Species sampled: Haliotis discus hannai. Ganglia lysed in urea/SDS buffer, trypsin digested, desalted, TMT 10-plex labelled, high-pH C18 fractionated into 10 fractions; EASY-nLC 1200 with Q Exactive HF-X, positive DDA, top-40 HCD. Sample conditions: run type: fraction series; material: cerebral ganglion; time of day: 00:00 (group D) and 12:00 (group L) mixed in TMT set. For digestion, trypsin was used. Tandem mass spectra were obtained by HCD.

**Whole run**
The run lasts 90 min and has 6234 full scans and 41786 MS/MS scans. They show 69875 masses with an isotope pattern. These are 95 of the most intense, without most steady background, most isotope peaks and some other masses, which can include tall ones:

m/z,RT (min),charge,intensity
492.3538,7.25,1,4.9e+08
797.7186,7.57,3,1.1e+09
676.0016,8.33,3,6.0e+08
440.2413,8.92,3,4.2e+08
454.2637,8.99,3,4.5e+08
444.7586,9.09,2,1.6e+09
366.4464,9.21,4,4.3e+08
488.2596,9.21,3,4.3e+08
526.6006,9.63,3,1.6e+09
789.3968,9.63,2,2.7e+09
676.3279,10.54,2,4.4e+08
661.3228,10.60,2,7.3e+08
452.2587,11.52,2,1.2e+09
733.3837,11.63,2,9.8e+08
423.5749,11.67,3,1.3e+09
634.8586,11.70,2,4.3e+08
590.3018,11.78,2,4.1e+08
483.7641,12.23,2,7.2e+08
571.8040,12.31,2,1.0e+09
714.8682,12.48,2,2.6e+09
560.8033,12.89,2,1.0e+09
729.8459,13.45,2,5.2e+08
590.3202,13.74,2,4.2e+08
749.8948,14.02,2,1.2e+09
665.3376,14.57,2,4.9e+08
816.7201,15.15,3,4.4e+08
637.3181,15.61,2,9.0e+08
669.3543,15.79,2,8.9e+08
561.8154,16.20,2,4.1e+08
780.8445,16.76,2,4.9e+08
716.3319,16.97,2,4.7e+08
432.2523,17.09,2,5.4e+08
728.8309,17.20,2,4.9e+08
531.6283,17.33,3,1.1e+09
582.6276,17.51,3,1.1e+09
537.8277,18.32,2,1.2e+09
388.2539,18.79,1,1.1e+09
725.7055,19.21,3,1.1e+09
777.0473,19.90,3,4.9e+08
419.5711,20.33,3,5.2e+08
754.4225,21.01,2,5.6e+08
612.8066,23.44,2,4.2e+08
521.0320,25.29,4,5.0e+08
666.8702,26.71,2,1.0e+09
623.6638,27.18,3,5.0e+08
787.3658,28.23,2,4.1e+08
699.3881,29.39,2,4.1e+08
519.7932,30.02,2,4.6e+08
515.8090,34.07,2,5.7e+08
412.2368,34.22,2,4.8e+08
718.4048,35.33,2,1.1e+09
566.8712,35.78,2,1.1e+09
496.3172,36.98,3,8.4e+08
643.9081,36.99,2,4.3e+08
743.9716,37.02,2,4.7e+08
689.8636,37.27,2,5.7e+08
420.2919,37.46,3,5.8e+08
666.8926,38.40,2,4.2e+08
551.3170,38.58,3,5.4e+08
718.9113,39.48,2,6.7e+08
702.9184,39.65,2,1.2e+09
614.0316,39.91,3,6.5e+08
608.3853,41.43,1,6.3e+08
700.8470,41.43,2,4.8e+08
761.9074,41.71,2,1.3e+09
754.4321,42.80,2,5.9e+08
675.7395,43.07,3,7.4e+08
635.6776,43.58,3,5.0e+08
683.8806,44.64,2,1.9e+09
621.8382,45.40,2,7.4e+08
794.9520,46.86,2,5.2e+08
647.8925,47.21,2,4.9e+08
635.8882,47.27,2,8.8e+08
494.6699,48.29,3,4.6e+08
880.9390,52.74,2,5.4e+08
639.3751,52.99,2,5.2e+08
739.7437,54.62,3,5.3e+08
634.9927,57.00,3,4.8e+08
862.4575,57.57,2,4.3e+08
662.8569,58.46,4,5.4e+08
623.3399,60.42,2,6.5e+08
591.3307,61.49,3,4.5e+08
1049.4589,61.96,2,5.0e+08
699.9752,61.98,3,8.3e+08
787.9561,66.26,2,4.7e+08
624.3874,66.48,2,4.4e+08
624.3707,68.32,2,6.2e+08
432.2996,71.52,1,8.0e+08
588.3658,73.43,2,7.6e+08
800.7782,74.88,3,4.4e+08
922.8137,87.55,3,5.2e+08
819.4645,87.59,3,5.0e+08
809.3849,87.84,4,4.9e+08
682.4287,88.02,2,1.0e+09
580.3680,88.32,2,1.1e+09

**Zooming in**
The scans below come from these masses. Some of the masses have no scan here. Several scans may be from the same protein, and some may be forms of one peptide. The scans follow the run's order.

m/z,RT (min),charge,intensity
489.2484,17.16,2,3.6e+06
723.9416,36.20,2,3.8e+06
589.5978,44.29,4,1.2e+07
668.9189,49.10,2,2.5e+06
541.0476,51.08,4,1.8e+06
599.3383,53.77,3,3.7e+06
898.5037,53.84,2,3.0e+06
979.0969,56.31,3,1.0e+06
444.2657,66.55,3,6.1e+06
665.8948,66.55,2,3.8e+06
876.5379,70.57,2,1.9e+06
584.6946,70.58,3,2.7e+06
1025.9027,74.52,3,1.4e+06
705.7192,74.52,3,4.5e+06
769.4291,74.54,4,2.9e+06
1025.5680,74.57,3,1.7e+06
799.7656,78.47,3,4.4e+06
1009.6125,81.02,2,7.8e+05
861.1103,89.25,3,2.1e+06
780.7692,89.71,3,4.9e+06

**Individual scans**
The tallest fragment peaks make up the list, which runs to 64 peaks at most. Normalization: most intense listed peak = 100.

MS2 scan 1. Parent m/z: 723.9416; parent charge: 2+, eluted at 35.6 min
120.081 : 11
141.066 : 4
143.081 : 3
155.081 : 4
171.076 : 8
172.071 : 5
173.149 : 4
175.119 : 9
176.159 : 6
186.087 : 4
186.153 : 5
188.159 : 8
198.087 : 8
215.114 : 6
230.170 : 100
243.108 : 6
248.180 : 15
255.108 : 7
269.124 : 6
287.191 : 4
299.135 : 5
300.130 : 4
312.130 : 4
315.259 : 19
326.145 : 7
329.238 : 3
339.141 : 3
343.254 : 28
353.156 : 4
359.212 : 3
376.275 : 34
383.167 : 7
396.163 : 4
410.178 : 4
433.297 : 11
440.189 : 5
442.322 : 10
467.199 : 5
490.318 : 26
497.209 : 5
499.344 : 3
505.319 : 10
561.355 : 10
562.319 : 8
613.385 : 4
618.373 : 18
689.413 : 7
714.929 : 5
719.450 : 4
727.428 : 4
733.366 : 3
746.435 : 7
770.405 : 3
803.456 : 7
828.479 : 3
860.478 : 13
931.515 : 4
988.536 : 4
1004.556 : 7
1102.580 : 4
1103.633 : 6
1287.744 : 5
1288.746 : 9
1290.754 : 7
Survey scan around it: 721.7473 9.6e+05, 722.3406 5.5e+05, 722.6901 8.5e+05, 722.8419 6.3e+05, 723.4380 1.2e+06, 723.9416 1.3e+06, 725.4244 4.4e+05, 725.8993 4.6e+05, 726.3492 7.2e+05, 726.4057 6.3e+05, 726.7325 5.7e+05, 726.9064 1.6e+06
Peak labels:
y1 376.275
y2 505.319
y4 719.450
y7 1004.556
y8 1103.633
b1 343.254
b2 442.322
b3 499.344
b4 613.385
b5 727.428
b6 828.479
a1 315.259
p-NH3²⁺ 714.929
tag ion 230.170
Possible sequences:
1. (tmt)-IVGNNTLEK(tmt) selected as M+1, probability 99%
Source protein: Glycerol-3-phosphate dehydrogenase [NAD(+)] (Gpdc2, A0A4Y1XUI4, Haliotis discus)

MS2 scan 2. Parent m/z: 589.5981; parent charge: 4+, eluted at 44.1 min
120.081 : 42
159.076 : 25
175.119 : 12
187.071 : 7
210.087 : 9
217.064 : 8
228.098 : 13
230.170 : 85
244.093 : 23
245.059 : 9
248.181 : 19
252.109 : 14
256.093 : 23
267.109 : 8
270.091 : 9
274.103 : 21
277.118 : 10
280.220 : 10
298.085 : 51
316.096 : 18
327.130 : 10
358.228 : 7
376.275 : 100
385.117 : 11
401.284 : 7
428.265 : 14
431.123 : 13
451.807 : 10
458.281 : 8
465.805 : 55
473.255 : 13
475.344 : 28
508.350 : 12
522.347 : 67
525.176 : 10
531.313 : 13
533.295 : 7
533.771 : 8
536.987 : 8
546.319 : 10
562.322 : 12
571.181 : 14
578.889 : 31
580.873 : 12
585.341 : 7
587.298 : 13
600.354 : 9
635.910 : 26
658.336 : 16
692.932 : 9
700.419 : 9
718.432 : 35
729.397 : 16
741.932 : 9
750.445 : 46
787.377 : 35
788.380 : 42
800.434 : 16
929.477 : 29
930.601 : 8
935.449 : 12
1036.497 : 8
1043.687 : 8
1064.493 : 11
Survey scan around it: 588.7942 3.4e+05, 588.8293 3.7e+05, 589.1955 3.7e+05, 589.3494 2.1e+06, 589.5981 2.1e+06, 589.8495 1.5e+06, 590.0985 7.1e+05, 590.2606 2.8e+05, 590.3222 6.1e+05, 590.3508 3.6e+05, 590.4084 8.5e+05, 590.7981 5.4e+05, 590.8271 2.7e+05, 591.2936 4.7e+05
Peak labels:
y1 376.275
y2 475.344
y4 718.432
b3²⁺ 401.284
b4 930.601
b4²⁺ 465.805
b5 1043.687
b5²⁺ 522.347
b6²⁺ 578.889
b7²⁺ 635.910
b8²⁺ 692.932
b9²⁺ 750.445
b10³⁺ 546.319
y4-H2O 700.419
b9-NH3²⁺ 741.932
tag ion 230.170
Possible sequences:
1. (tmt)-K(tmt)LTELINNDHENVK(tmt) selected as M+1, probability 99%
Source protein: Glycerol-3-phosphate dehydrogenase [NAD(+)] (Gpdc2, A0A4Y1XUI4, Haliotis discus)

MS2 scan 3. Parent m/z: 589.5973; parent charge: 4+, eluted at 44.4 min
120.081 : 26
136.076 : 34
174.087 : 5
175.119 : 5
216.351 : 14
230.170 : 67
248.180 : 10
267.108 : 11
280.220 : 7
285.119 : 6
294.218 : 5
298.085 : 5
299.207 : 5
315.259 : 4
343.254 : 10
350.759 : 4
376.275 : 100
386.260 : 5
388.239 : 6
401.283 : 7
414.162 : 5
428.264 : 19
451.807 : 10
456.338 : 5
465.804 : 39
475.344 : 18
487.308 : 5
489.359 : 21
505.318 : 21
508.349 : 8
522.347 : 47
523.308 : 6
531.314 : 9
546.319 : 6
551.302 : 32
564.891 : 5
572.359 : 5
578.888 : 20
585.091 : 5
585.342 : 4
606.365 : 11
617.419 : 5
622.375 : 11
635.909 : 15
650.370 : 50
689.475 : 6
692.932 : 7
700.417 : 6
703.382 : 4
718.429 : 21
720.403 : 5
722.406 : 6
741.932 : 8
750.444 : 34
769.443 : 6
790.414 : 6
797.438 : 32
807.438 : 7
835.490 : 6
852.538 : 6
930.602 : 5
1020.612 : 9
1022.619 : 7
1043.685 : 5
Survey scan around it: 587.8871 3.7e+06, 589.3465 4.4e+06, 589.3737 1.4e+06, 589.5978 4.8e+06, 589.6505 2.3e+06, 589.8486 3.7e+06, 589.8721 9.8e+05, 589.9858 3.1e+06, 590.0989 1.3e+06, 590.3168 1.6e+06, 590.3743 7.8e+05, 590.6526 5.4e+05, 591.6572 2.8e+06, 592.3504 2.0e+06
Peak labels:
y1 376.275
y2 475.344
y4 718.429
b1²⁺ 294.218
b2²⁺ 350.759
b3²⁺ 401.283
b4 930.602
b4²⁺ 465.804
b5 1043.685
b5²⁺ 522.347
b6²⁺ 578.888
b7²⁺ 635.909
b8²⁺ 692.932
b9²⁺ 750.444
b10³⁺ 546.319
y3-NH3 572.359
y4-H2O 700.417
b9-NH3²⁺ 741.932
p-NH3⁴⁺ 585.091
tag ion 230.170
p-NH3⁴⁺ iso1 585.342
Possible sequences:
1. (tmt)-K(tmt)LTELINNDHENVK(tmt) selected as M+1, probability 99%
Source protein: Glycerol-3-phosphate dehydrogenase [NAD(+)] (Gpdc2, A0A4Y1XUI4, Haliotis discus)

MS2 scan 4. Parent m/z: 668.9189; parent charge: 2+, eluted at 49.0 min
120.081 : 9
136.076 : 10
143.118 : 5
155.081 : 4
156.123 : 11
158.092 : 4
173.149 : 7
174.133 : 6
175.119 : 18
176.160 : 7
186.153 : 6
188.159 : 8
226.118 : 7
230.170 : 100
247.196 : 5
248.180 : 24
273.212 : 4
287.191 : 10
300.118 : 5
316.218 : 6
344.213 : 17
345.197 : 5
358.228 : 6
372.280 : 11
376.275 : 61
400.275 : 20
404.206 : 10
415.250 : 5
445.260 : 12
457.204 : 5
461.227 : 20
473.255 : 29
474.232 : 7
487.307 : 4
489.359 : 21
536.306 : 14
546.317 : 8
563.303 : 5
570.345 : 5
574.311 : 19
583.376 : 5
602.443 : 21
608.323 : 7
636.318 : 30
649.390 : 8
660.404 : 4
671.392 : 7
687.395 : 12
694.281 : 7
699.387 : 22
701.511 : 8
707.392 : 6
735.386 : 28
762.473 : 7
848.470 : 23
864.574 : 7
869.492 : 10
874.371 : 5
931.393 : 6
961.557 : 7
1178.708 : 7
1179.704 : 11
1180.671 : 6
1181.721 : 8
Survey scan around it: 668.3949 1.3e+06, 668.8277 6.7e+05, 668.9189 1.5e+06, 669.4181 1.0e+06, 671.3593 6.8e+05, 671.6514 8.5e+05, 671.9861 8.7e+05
Peak labels:
y1 376.275
y2 489.359
y3 602.443
y4 701.511
y5 864.574
b1 287.191
b3 473.255
b4 636.318
b5 735.386
b6 848.470
b7 961.557
a3 445.260
a4 608.323
a5 707.392
p-NH3²⁺ 660.404
Imm-Y 136.076
tag ion 230.170
Possible sequences:
1. (tmt)-GDAYVILK(tmt), probability 98%
Source protein: Gelsolin (GSN, Q3SX14, Bos taurus), a common contaminant

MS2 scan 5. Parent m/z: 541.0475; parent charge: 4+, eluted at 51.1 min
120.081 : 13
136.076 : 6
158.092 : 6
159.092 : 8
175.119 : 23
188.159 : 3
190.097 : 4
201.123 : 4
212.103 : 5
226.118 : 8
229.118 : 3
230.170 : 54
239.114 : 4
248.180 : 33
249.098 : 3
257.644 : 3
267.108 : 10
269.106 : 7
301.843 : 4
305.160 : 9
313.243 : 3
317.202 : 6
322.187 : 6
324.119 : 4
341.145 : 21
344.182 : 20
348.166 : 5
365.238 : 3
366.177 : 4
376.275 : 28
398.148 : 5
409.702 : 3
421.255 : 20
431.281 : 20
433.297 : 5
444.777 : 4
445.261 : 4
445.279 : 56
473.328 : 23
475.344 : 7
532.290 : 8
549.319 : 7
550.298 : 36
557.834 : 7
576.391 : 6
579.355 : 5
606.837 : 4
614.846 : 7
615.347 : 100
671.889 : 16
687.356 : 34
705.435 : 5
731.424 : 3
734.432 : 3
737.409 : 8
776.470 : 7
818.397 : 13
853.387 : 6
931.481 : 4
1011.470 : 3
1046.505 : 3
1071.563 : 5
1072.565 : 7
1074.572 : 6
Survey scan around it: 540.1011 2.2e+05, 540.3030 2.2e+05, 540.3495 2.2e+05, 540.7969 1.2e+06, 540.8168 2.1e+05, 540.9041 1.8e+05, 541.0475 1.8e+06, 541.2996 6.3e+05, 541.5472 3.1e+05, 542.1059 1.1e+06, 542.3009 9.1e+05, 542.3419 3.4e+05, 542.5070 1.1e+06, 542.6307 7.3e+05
Peak labels:
y1 175.119
y2 322.187
y3 421.255
y4 550.298
y5 687.356
y5²⁺ 344.182
y6 818.397
y6²⁺ 409.702
y7 931.481
y8 1046.505
b1 317.202
b2 445.261
b3 532.290
b4²⁺ 445.279
b6²⁺ 557.834
b7²⁺ 615.347
b8²⁺ 671.889
b9²⁺ 737.409
y1-NH3 158.092
y2-NH3 305.160
b6-NH3²⁺ 549.319
b7-NH3²⁺ 606.837
internal-DI-CO 201.123
internal-PQ 226.118
internal-DI 229.118
internal-HE-CO 239.114
internal-HE-H2O 249.098
internal-HE 267.108
internal-MH 269.106
internal-PQD 341.145
internal-HEV-H2O 348.166
internal-HEV 366.177
internal-MHE 398.148
Imm-F 120.081
tag ion 230.170
Possible sequences:
1. (tmt)-SQSK(tmt)PQDIMHEVFR selected as M+1, probability 99%
Source protein: non-specific serine/threonine protein kinase (A0A7M1VCQ5, Haliotis discus)

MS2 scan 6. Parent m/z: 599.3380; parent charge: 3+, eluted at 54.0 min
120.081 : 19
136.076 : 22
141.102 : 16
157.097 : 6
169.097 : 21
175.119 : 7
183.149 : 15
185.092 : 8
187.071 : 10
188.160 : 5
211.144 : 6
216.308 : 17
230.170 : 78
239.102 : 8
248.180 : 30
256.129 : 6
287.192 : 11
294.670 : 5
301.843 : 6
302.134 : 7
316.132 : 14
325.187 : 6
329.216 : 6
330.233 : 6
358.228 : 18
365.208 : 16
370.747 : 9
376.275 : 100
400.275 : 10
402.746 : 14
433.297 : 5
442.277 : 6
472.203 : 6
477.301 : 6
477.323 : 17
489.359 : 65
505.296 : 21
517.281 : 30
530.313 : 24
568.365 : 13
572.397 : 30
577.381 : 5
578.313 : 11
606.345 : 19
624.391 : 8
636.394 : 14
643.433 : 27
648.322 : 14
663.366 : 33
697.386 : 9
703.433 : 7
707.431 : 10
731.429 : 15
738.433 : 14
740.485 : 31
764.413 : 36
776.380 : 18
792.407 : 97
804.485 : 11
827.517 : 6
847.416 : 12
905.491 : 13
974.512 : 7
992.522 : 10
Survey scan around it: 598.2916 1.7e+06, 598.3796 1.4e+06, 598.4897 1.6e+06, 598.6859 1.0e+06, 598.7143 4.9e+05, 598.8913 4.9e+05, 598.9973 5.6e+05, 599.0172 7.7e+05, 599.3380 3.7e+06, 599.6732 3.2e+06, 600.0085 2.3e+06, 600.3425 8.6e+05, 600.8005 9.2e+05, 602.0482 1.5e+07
Peak labels:
y1 376.275
y2 477.323
y3 624.391
y4 738.433
b3 517.281
b4 648.322
b5 776.380
b6 847.416
internal-PIN 325.187
Imm-F 120.081
tag ion 230.170
Possible sequences:
1. (tmt)-ASEMQAPINFTK(tmt) selected as M+1, probability 90%
Source protein: Glycerol-3-phosphate dehydrogenase (Gpdm, A0A4Y1XTC0, Haliotis discus)

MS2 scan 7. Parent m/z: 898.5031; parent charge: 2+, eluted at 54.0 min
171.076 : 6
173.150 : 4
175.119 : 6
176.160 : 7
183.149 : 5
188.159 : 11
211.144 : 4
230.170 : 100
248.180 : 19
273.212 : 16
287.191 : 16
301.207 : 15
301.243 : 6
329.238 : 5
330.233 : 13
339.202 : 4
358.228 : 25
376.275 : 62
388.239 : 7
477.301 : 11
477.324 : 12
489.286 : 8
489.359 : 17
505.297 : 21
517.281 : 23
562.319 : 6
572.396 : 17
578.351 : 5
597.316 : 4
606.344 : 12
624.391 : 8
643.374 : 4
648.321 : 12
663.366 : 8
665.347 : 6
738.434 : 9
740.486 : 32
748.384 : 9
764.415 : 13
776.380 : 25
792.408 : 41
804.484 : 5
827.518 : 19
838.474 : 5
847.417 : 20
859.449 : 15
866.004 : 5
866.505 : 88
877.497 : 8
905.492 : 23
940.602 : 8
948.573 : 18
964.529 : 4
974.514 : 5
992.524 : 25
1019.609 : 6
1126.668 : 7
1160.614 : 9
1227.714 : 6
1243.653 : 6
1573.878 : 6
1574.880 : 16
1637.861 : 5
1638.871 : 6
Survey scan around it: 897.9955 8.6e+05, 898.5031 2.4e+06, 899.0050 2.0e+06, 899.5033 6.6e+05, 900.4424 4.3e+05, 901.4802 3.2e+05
Peak labels:
y1 376.275
y2 477.324
y3 624.391
y4 738.434
y6 948.573
y7 1019.609
b1 301.207
b2 388.239
b3 517.281
b4 648.321
b5 776.380
b6 847.417
a1 273.212
a3 489.286
a5 748.384
tag ion 230.170
Possible sequences:
1. (tmt)-ASEMQAPINFTK(tmt) selected as M+1, probability 90%
Source protein: Glycerol-3-phosphate dehydrogenase (Gpdm, A0A4Y1XTC0, Haliotis discus)

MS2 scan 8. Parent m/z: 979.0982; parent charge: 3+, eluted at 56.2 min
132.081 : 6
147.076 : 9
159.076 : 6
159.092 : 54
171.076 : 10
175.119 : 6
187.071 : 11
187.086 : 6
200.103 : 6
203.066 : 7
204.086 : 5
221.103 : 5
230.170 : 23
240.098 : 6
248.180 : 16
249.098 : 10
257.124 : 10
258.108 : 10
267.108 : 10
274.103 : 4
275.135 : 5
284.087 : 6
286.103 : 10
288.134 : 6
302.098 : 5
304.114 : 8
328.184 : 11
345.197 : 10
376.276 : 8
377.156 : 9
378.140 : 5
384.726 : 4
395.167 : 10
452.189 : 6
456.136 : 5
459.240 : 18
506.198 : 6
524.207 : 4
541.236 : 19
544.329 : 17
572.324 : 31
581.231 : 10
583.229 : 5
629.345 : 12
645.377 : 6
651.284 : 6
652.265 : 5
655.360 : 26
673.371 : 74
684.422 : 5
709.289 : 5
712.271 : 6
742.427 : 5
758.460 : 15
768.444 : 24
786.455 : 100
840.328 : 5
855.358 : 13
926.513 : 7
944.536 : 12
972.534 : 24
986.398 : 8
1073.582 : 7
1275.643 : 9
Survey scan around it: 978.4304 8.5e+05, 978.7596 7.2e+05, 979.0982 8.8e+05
Peak labels:
y1 147.076
y2 275.135
y4 541.236
y7 855.358
y8 986.398
b1 345.197
b2 459.240
b3 572.324
b4 673.371
b5 786.455
b6 972.534
b7 1073.582
b9 1275.643
y2-H2O 257.124
y2-NH3 258.108
y4-NH3 524.207
y5-H2O 651.284
y5-NH3 652.265
b4-H2O 655.360
b5-H2O 768.444
a3 544.329
a4 645.377
a5 758.460
a6 944.536
internal-DA-CO 159.076
internal-DA 187.071
internal-AQ 200.103
internal-SD 203.066
internal-HE-H2O 249.098
internal-HE 267.108
internal-SDA 274.103
internal-DGE-H2O 284.087
internal-TSD-H2O 286.103
internal-WT 288.134
internal-DGE 302.098
internal-TSD 304.114
internal-EQH-H2O 377.156
internal-EQH 395.167
internal-GEQH 452.189
Imm-W 159.092
tag ion 230.170
Possible sequences:
1. (tmt)-DNLTLWTSDAQGDDGEMGEQHEQQ selected as M+2, probability 98%
Source protein: 14-3-3zeta (A0A977THL2, Haliotis discus)

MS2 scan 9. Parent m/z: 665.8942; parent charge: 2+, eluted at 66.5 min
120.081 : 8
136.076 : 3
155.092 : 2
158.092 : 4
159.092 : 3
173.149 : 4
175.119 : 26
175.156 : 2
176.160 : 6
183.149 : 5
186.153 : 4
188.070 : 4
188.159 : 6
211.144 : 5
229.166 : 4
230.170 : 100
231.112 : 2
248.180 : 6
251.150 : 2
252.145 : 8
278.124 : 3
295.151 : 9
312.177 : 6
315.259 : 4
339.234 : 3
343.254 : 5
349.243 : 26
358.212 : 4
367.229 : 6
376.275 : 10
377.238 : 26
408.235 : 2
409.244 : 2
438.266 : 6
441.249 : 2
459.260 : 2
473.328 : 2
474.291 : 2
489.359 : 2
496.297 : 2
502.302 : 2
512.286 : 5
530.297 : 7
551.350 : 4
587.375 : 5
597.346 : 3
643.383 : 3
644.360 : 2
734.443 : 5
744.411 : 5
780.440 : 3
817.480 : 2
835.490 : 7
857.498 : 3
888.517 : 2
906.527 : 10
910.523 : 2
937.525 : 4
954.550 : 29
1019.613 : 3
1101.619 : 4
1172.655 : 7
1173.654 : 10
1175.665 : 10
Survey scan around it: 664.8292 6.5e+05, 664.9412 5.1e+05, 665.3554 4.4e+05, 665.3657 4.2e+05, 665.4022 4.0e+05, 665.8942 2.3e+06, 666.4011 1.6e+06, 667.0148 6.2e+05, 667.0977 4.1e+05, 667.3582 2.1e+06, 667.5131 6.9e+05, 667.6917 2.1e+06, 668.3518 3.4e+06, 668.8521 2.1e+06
Peak labels:
y1 175.119
y2 312.177
y4 496.297
y5 597.346
y6 744.411
y7 857.498
y8 954.550
b1 377.238
b2 474.291
b3 587.375
b4 734.443
b5 835.490
b6 906.527
b7 1019.613
y1-NH3 158.092
y2-NH3 295.151
y3-NH3 408.235
y8-NH3 937.525
b5-H2O 817.480
b6-H2O 888.517
a1 349.243
internal-PL-CO 183.149
internal-PL 211.144
internal-IH 251.150
internal-PLF 358.212
internal-PLFT 459.260
internal-PLFTA 530.297
internal-PLFTAI 643.383
Imm-F 120.081
tag ion 230.170
Possible sequences:
1. (tmt)-FPLFTAIHR, probability 99%
Source protein: Glycerol-3-phosphate dehydrogenase [NAD(+)] (Gpdc2, A0A4Y1XUI4, Haliotis discus)

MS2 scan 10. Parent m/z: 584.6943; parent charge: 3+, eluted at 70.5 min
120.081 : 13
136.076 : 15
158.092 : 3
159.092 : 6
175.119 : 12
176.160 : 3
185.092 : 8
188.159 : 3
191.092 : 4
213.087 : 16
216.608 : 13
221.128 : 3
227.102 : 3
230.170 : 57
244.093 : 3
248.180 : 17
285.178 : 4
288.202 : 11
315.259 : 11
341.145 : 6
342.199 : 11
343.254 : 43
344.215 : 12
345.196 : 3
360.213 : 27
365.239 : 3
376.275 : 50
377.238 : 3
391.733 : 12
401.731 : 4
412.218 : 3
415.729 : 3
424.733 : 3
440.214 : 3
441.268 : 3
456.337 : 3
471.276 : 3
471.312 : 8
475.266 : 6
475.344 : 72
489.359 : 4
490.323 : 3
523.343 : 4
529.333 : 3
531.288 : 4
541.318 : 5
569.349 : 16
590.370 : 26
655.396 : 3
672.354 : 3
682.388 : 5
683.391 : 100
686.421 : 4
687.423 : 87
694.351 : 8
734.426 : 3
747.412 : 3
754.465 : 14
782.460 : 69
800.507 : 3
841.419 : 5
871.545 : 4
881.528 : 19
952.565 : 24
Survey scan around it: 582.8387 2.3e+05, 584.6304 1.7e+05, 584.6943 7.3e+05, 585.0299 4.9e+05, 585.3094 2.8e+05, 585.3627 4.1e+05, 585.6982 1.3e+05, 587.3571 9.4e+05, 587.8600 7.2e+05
Peak labels:
y1 376.275
y2 475.344
y3 590.370
y4 687.423
y4²⁺ 344.215
y5 800.507
y6 871.545
b1 343.254
b3 569.349
b4 683.391
b5 782.460
b6 881.528
b7 952.565
a1 315.259
a4 655.396
a5 754.465
internal-PD-CO 185.092
internal-PD 213.087
internal-PE 227.102
internal-EN 244.093
internal-PEN 341.145
internal-PENV 440.214
tag ion 230.170
Possible sequences:
1. (tmt)-LPENVVAIPDVK(tmt), probability 99%
Source protein: Glycerol-3-phosphate dehydrogenase [NAD(+)] (Gpdc2, A0A4Y1XUI4, Haliotis discus)

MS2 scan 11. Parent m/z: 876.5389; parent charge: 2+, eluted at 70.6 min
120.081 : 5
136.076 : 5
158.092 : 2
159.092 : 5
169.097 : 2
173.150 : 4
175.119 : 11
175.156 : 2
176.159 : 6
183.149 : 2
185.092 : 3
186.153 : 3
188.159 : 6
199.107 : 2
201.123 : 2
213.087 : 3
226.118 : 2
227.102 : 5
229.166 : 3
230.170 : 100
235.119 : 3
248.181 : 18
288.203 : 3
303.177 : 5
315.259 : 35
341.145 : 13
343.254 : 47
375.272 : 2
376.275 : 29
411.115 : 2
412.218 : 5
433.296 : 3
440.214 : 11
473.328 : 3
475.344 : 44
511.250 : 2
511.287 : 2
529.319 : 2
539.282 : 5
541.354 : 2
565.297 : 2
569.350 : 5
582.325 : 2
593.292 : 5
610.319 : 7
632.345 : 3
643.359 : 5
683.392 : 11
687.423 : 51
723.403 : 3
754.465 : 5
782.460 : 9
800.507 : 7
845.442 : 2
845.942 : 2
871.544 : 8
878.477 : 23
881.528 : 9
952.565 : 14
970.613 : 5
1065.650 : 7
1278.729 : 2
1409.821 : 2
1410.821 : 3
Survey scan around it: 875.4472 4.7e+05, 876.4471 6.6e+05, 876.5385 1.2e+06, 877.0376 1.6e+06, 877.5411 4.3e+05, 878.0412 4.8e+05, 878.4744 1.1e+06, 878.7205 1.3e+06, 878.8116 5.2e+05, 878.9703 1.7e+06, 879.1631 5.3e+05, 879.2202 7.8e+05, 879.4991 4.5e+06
Same neutral mass as scan 10, at another charge and at about the same time. The peaks in common include scan 10's b5, b6, b7, y1, y2, y4, y5 and y6.
Peak labels:
y1 376.275
y2 475.344
y4 687.423
y5 800.507
y6 871.544
y7 970.613
y11 1409.821
b1 343.254
b3 569.350
b4 683.392
b5 782.460
b6 881.528
b7 952.565
b8 1065.650
a1 315.259
a3 541.354
a5 754.465
internal-PD-CO 185.092
internal-PE-CO 199.107
internal-PD 213.087
internal-PE 227.102
internal-PEN 341.145
internal-PENV 440.214
internal-PENVV 539.282
internal-PENVVA 610.319
tag ion 230.170
y11 iso1 1410.821
Possible sequences:
1. (tmt)-LPENVVAIPDVK(tmt), probability 99%
Source protein: Glycerol-3-phosphate dehydrogenase [NAD(+)] (Gpdc2, A0A4Y1XUI4, Haliotis discus)

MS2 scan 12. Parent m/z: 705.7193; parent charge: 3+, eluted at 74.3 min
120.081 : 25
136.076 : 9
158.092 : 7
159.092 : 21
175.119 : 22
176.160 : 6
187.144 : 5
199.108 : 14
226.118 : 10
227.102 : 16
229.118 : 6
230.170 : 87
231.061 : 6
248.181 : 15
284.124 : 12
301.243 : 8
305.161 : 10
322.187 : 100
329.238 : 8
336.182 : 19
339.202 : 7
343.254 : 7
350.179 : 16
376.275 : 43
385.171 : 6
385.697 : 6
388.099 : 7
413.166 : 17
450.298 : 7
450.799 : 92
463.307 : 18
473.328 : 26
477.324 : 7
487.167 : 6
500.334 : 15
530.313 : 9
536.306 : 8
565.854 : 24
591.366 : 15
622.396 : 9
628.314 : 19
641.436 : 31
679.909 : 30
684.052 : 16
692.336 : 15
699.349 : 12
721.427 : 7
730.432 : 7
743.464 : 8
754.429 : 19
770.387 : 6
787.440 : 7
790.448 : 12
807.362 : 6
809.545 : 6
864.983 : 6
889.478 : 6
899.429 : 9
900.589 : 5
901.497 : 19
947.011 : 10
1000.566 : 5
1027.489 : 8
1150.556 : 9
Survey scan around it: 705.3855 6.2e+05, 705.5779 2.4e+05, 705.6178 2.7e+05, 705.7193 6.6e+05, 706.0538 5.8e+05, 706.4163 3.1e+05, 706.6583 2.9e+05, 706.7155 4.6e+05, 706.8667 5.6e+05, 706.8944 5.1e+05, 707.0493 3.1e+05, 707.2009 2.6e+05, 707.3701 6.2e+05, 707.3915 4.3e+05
Peak labels:
y1 175.119
y2 322.187
b1 329.238
b4 900.589
b4²⁺ 450.799
b5²⁺ 500.334
b6²⁺ 565.854
b7²⁺ 622.396
b8²⁺ 679.909
b9²⁺ 730.432
y1-NH3 158.092
y2-NH3 305.161
y6-CH4SO 692.336
y7-CH4SO 807.362
y10-CH4SO 1150.556
b9-H2O²⁺ 721.427
a1 301.243
p-CH4SO³⁺ 684.052
Imm-F 120.081
tag ion 230.170
Possible sequences:
1. (tmt)-VK(tmt)VDVMLDTAM(ox)DFR selected as M+1, probability 99%
Source protein: glutathione transferase (B3VDE4, Haliotis discus)

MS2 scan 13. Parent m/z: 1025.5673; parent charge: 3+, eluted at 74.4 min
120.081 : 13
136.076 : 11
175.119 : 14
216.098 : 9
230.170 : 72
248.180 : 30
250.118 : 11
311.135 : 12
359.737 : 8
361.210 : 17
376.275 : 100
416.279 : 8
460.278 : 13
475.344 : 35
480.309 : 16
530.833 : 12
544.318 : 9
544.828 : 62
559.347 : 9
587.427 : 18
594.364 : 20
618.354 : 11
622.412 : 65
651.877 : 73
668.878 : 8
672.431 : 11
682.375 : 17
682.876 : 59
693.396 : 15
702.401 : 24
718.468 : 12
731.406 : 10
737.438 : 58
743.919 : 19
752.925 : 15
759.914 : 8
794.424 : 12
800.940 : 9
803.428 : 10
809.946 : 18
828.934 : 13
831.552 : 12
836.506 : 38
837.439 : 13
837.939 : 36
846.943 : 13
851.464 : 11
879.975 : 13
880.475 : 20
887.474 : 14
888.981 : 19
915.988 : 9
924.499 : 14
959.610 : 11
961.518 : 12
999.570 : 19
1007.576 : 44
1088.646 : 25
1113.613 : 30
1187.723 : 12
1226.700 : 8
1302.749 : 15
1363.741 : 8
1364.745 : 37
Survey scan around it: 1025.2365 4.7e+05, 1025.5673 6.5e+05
Peak labels:
y1 376.275
y2 475.344
y3 622.412
y4 737.438
y5 836.506
y6 999.570
y7 1113.613
y8 1226.700
b1 587.427
b2 718.468
b2²⁺ 359.737
b3 831.552
b3²⁺ 416.279
b4 959.610
b4²⁺ 480.309
b5 1088.646
b5²⁺ 544.828
b6 1187.723
b6²⁺ 594.364
b7 1302.749
b7²⁺ 651.877
b8²⁺ 702.401
b9²⁺ 752.925
b10²⁺ 809.946
b12²⁺ 888.981
b13²⁺ 924.499
y10-H2O²⁺ 668.878
b8-H2O²⁺ 693.396
b9-H2O²⁺ 743.919
b10-H2O²⁺ 800.940
b11-H2O²⁺ 851.464
b12-H2O²⁺ 879.975
b12-NH3²⁺ 880.475
b13-NH3²⁺ 915.988
internal-TN 216.098
Imm-F 120.081
Imm-Y 136.076
tag ion 230.170
Possible sequences:
1. (tmt)-K(tmt)MIQEVDTTNTGAINYVDFVK(tmt) selected as M+1, probability 99%
Source protein: Allograft inflammatory factor (Q0MUS3, Haliotis discus)

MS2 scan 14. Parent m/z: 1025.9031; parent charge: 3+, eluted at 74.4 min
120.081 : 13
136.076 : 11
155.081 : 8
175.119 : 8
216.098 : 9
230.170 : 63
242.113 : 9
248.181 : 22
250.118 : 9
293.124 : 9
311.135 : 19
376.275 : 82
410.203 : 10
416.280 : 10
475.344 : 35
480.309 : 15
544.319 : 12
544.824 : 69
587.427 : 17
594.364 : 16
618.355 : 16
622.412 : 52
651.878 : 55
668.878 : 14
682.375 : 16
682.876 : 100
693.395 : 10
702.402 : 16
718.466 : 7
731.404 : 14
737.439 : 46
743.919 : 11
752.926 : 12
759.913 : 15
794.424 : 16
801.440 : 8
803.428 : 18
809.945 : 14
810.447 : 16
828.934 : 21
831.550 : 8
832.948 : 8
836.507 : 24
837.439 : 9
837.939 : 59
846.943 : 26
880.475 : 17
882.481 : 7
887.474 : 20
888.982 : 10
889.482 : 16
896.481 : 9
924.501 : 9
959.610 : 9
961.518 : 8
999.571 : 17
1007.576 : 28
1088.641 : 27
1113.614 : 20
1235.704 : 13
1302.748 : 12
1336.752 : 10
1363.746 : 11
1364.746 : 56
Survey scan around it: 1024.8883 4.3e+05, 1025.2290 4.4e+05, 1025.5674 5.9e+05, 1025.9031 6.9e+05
Peak labels:
y1 376.275
y2 475.344
y3 622.412
y4 737.439
y5 836.507
y6 999.571
y7 1113.614
b1 587.427
b2 718.466
b3 831.550
b3²⁺ 416.280
b4 959.610
b4²⁺ 480.309
b5²⁺ 544.824
b6²⁺ 594.364
b7 1302.748
b7²⁺ 651.878
b8²⁺ 702.402
b9²⁺ 752.926
b10²⁺ 809.945
b12²⁺ 888.982
b13²⁺ 924.501
y10-H2O 1336.752
y10-H2O²⁺ 668.878
b8-H2O²⁺ 693.395
b9-H2O²⁺ 743.919
b10-NH3²⁺ 801.440
b12-NH3²⁺ 880.475
internal-TN 216.098
Imm-F 120.081
Imm-Y 136.076
tag ion 230.170
b10²⁺ iso1 810.447
b12²⁺ iso1 889.482
Possible sequences:
1. (tmt)-K(tmt)MIQEVDTTNTGAINYVDFVK(tmt) selected as M+2, probability 99%
Source protein: Allograft inflammatory factor (Q0MUS3, Haliotis discus)

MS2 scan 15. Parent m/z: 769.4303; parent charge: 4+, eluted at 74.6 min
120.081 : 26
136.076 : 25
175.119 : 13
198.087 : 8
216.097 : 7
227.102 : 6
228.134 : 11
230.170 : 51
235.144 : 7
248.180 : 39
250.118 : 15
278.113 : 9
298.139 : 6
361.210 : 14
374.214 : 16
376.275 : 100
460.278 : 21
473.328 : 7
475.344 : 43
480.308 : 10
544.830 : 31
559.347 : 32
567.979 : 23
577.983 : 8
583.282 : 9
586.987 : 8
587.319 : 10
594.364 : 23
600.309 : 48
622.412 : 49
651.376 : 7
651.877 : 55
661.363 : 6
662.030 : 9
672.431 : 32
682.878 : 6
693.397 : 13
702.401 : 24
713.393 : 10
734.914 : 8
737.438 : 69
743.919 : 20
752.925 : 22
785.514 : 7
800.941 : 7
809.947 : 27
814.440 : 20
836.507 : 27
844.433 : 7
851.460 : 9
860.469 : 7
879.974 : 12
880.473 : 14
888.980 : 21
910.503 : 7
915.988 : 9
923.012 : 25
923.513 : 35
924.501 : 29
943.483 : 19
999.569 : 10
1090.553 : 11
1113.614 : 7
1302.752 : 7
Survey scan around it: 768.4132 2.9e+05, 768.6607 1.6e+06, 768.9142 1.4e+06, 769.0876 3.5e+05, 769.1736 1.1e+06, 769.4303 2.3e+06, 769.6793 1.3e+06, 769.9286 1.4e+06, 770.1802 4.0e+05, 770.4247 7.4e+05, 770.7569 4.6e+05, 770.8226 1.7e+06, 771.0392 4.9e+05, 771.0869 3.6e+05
Peak labels:
y1 376.275
y2 475.344
y3 622.412
y4 737.438
y5 836.507
y6 999.569
y7 1113.614
b4²⁺ 480.308
b5²⁺ 544.830
b6²⁺ 594.364
b7 1302.752
b7²⁺ 651.877
b8²⁺ 702.401
b9²⁺ 752.925
b10²⁺ 809.947
b11²⁺ 860.469
b12²⁺ 888.980
b13²⁺ 924.501
b8-H2O²⁺ 693.397
b9-H2O²⁺ 743.919
b10-H2O²⁺ 800.941
b11-H2O²⁺ 851.460
b12-H2O²⁺ 879.974
b12-NH3²⁺ 880.473
b13-NH3²⁺ 915.988
internal-TN-H2O 198.087
internal-TN 216.097
internal-IN 228.134
internal-NY-CO 250.118
internal-NY 278.113
Imm-F 120.081
Imm-Y 136.076
tag ion 230.170
Possible sequences:
1. (tmt)-K(tmt)MIQEVDTTNTGAINYVDFVK(tmt) selected as M+1, probability 99%
Source protein: Allograft inflammatory factor (Q0MUS3, Haliotis discus)

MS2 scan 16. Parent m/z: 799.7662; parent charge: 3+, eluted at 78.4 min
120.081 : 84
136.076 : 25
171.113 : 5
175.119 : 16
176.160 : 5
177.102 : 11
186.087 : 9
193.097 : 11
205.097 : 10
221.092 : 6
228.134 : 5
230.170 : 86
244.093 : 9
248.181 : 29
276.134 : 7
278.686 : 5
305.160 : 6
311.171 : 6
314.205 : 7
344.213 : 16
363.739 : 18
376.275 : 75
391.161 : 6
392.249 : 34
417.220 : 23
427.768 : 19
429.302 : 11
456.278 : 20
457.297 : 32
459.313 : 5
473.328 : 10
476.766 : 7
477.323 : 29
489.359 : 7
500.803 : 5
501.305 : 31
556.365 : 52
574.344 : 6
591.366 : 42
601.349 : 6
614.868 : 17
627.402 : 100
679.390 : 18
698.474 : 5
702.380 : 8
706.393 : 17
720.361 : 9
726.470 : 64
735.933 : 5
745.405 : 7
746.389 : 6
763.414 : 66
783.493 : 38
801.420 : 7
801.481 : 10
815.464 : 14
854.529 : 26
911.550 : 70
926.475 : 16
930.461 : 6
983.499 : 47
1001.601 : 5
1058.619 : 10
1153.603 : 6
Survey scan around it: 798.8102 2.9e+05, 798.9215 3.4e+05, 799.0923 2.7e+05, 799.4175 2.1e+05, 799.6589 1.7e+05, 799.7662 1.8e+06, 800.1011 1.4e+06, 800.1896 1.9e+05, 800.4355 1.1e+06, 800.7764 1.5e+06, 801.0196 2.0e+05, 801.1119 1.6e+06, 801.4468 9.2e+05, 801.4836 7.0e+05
Peak labels:
y1 376.275
y2 477.323
y3 591.366
y4 706.393
y5 763.414
y6 926.475
y7 983.499
y9 1153.603
b1 344.213
b2 457.297
b3 556.365
b4 627.402
b5 726.470
b6 783.493
b7 854.529
b8 911.550
b9 1058.619
y2-H2O 459.313
y3-NH3 574.344
y5-H2O 745.405
y5-NH3 746.389
a2 429.302
a5 698.474
internal-VA 171.113
internal-GF-CO 177.102
internal-GAG 186.087
internal-GY-CO 193.097
internal-GF 205.097
internal-GY 221.092
internal-AVG 228.134
internal-ADG 244.093
internal-AGF 276.134
internal-GFAD 391.161
Imm-F 120.081
Imm-Y 136.076
tag ion 230.170
Possible sequences:
1. (tmt)-NIVAVGAGFADGLGYGDNTK(tmt), probability 99%
Source protein: Glycerol-3-phosphate dehydrogenase [NAD(+)] (Gpdc2, A0A4Y1XUI4, Haliotis discus)

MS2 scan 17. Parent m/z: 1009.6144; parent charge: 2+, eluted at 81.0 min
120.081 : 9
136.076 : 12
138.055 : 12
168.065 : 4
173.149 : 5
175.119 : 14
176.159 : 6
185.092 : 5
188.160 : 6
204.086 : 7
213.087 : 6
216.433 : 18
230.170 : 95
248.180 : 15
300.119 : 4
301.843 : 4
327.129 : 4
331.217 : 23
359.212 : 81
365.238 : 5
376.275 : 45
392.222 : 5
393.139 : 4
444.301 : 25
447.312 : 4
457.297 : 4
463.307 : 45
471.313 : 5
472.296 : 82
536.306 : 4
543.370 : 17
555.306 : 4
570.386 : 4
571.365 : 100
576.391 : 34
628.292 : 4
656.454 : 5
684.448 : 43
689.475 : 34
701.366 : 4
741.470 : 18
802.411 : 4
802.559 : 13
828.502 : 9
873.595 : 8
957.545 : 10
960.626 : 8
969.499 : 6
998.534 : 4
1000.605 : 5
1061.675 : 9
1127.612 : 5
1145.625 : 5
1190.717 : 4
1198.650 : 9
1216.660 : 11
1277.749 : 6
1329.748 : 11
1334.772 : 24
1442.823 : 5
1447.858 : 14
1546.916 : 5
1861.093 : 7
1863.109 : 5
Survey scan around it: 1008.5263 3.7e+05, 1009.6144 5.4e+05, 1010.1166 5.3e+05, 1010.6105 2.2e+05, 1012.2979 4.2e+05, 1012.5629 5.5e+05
Peak labels:
y1 376.275
y2 463.307
y3 576.391
y9 1546.916
b1 359.212
b2 472.296
b8 1442.823
a1 331.217
a2 444.301
p-H2O²⁺ 1000.605
Imm-Y 136.076
tag ion 230.170
Possible sequences:
1. (tmt)-Q(deam)LLK(tmt)SSYYLSK(tmt), probability 99%
Source protein: Glycerol-3-phosphate dehydrogenase (Gpdm, A0A4Y1XTC0, Haliotis discus)

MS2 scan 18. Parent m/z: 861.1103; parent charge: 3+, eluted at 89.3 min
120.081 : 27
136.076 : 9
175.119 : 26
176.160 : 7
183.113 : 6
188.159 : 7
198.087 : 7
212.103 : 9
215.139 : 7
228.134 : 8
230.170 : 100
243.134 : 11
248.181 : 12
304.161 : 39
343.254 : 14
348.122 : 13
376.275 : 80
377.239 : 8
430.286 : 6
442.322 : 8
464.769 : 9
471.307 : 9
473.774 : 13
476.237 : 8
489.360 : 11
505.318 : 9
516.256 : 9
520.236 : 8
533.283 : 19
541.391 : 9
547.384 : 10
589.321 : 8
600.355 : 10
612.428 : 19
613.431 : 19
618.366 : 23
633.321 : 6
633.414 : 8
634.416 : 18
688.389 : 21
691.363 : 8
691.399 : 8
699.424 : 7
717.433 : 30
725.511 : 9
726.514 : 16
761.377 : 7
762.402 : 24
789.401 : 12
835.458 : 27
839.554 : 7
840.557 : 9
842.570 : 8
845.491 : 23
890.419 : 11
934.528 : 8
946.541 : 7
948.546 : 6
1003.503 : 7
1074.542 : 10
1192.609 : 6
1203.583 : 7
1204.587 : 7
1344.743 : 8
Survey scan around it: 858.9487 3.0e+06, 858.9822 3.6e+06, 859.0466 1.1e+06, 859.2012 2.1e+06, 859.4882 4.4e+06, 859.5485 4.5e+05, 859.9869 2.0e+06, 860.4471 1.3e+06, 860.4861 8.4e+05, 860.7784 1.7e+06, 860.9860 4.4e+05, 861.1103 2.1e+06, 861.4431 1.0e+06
Peak labels:
y1 175.119
y2 304.161
y4 520.236
y5 633.321
y6 761.377
y7 890.419
y8 1003.503
y9 1074.542
y10 1203.583
b2 430.286
b4 618.366
b5 717.433
b6 845.491
b7 946.541
b9 1192.609
b4-H2O 600.355
b5-H2O 699.424
internal-TMD 348.122
tag ion 230.170
y10 iso1 1204.587
Possible sequences:
1. (tmt)-SLSTVQTMDAIEALEQITDER selected as M+2, probability 98%
Source protein: non-specific serine/threonine protein kinase (A0A7M1VCQ5, Haliotis discus)

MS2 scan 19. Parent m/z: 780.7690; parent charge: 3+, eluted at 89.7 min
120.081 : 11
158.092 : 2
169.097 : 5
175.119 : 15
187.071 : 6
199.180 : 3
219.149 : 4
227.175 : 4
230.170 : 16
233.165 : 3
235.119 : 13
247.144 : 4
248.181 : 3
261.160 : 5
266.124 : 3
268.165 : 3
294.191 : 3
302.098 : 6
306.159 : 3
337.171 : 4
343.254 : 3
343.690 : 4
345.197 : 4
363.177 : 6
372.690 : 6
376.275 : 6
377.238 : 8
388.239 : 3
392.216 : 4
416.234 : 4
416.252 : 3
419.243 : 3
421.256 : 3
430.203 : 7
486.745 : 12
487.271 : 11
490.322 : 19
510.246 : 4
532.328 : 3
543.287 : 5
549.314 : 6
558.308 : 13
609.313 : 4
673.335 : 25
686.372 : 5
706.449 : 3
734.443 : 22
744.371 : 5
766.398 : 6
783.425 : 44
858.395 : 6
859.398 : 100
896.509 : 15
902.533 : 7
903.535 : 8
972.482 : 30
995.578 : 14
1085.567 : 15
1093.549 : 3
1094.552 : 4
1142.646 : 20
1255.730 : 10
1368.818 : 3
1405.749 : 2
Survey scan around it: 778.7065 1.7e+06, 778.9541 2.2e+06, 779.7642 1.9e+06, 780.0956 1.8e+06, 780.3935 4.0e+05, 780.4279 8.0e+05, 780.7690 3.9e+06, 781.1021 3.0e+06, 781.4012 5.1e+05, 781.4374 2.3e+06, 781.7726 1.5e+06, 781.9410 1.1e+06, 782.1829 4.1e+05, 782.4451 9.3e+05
Peak labels:
y1 175.119
y3 421.256
y4 549.314
y5 686.372
y5²⁺ 343.690
y6 783.425
y6²⁺ 392.216
y7 896.509
y8 995.578
y9 1142.646
y10 1255.730
y11 1368.818
b1 345.197
b2 416.234
b3 487.271
b4 558.308
b5 673.335
b6 744.371
b7 859.398
b8 972.482
b9 1085.567
y1-NH3 158.092
y6-NH3 766.398
a2 388.239
internal-AD 187.071
internal-IL-CO 199.180
internal-FV-CO 219.149
internal-IL 227.175
internal-IF-CO 233.165
internal-PH 235.119
internal-FV 247.144
internal-IF 261.160
internal-HQ 266.124
internal-DAD 302.098
internal-PHQ 363.177
internal-PHQF 510.246
internal-PHQFV 609.313
Imm-F 120.081
tag ion 230.170
Possible sequences:
1. (tmt)-DAAADADILIFVLPHQFVR, probability 99%
Source protein: Glycerol-3-phosphate dehydrogenase [NAD(+)] (Gpdc2, A0A4Y1XUI4, Haliotis discus)

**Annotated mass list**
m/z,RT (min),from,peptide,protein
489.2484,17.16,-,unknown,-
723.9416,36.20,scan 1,(tmt)-IVGNNTLEK(tmt) selected as M+1,Gpdc2
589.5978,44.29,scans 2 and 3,(tmt)-K(tmt)LTELINNDHENVK(tmt) selected as M+1,Gpdc2
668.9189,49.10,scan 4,(tmt)-GDAYVILK(tmt),"GSN of Bos taurus, a contaminant"
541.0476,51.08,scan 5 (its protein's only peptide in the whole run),(tmt)-SQSK(tmt)PQDIMHEVFR selected as M+1,non-specific serine/threonine protein kinase (A0A7M1VCQ5) (rests on one peptide)
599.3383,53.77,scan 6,(tmt)-ASEMQAPINFTK(tmt) selected as M+1,Gpdm
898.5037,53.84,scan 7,(tmt)-ASEMQAPINFTK(tmt) selected as M+1,Gpdm
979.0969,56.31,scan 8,(tmt)-DNLTLWTSDAQGDDGEMGEQHEQQ selected as M+2,14-3-3zeta (A0A977THL2)
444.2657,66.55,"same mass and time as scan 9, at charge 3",(tmt)-FPLFTAIHR,Gpdc2
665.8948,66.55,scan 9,(tmt)-FPLFTAIHR,Gpdc2
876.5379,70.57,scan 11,(tmt)-LPENVVAIPDVK(tmt),Gpdc2
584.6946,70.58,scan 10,(tmt)-LPENVVAIPDVK(tmt),Gpdc2
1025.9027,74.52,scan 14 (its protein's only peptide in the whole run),(tmt)-K(tmt)MIQEVDTTNTGAINYVDFVK(tmt) selected as M+2,Allograft inflammatory factor (Q0MUS3) (rests on one peptide)
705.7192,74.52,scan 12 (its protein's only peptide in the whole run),(tmt)-VK(tmt)VDVMLDTAM(ox)DFR selected as M+1,glutathione transferase (B3VDE4) (rests on one peptide)
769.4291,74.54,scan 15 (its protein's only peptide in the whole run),(tmt)-K(tmt)MIQEVDTTNTGAINYVDFVK(tmt) selected as M+1,Allograft inflammatory factor (Q0MUS3) (rests on one peptide)
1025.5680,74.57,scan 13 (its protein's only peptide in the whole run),(tmt)-K(tmt)MIQEVDTTNTGAINYVDFVK(tmt) selected as M+1,Allograft inflammatory factor (Q0MUS3) (rests on one peptide)
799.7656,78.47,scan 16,(tmt)-NIVAVGAGFADGLGYGDNTK(tmt),Gpdc2
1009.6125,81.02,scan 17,(tmt)-Q(deam)LLK(tmt)SSYYLSK(tmt),Gpdm
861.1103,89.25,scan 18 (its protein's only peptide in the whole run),(tmt)-SLSTVQTMDAIEALEQITDER selected as M+2,non-specific serine/threonine protein kinase (A0A7M1VCQ5) (rests on one peptide)
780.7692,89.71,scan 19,(tmt)-DAAADADILIFVLPHQFVR,Gpdc2

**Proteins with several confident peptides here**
- Scans 1, 2, 3, 9, 10, 11, 16 and 19: 6 peptides of Glycerol-3-phosphate dehydrogenase [NAD(+)] (Gpdc2, A0A4Y1XUI4, Haliotis discus). These scans cover residues 23-31, 52-65, 72-102, 209-228 and 322-330 of its 352 residues.
- Scans 5 and 18: 2 peptides of non-specific serine/threonine protein kinase (A0A7M1VCQ5, Haliotis discus). These scans cover residues 404-417 and 467-487 of its 517 residues.
- Scans 6, 7 and 17: 2 peptides of Glycerol-3-phosphate dehydrogenase (Gpdm, A0A4Y1XTC0, Haliotis discus). These scans cover residues 188-198 and 611-622 of its 723 residues.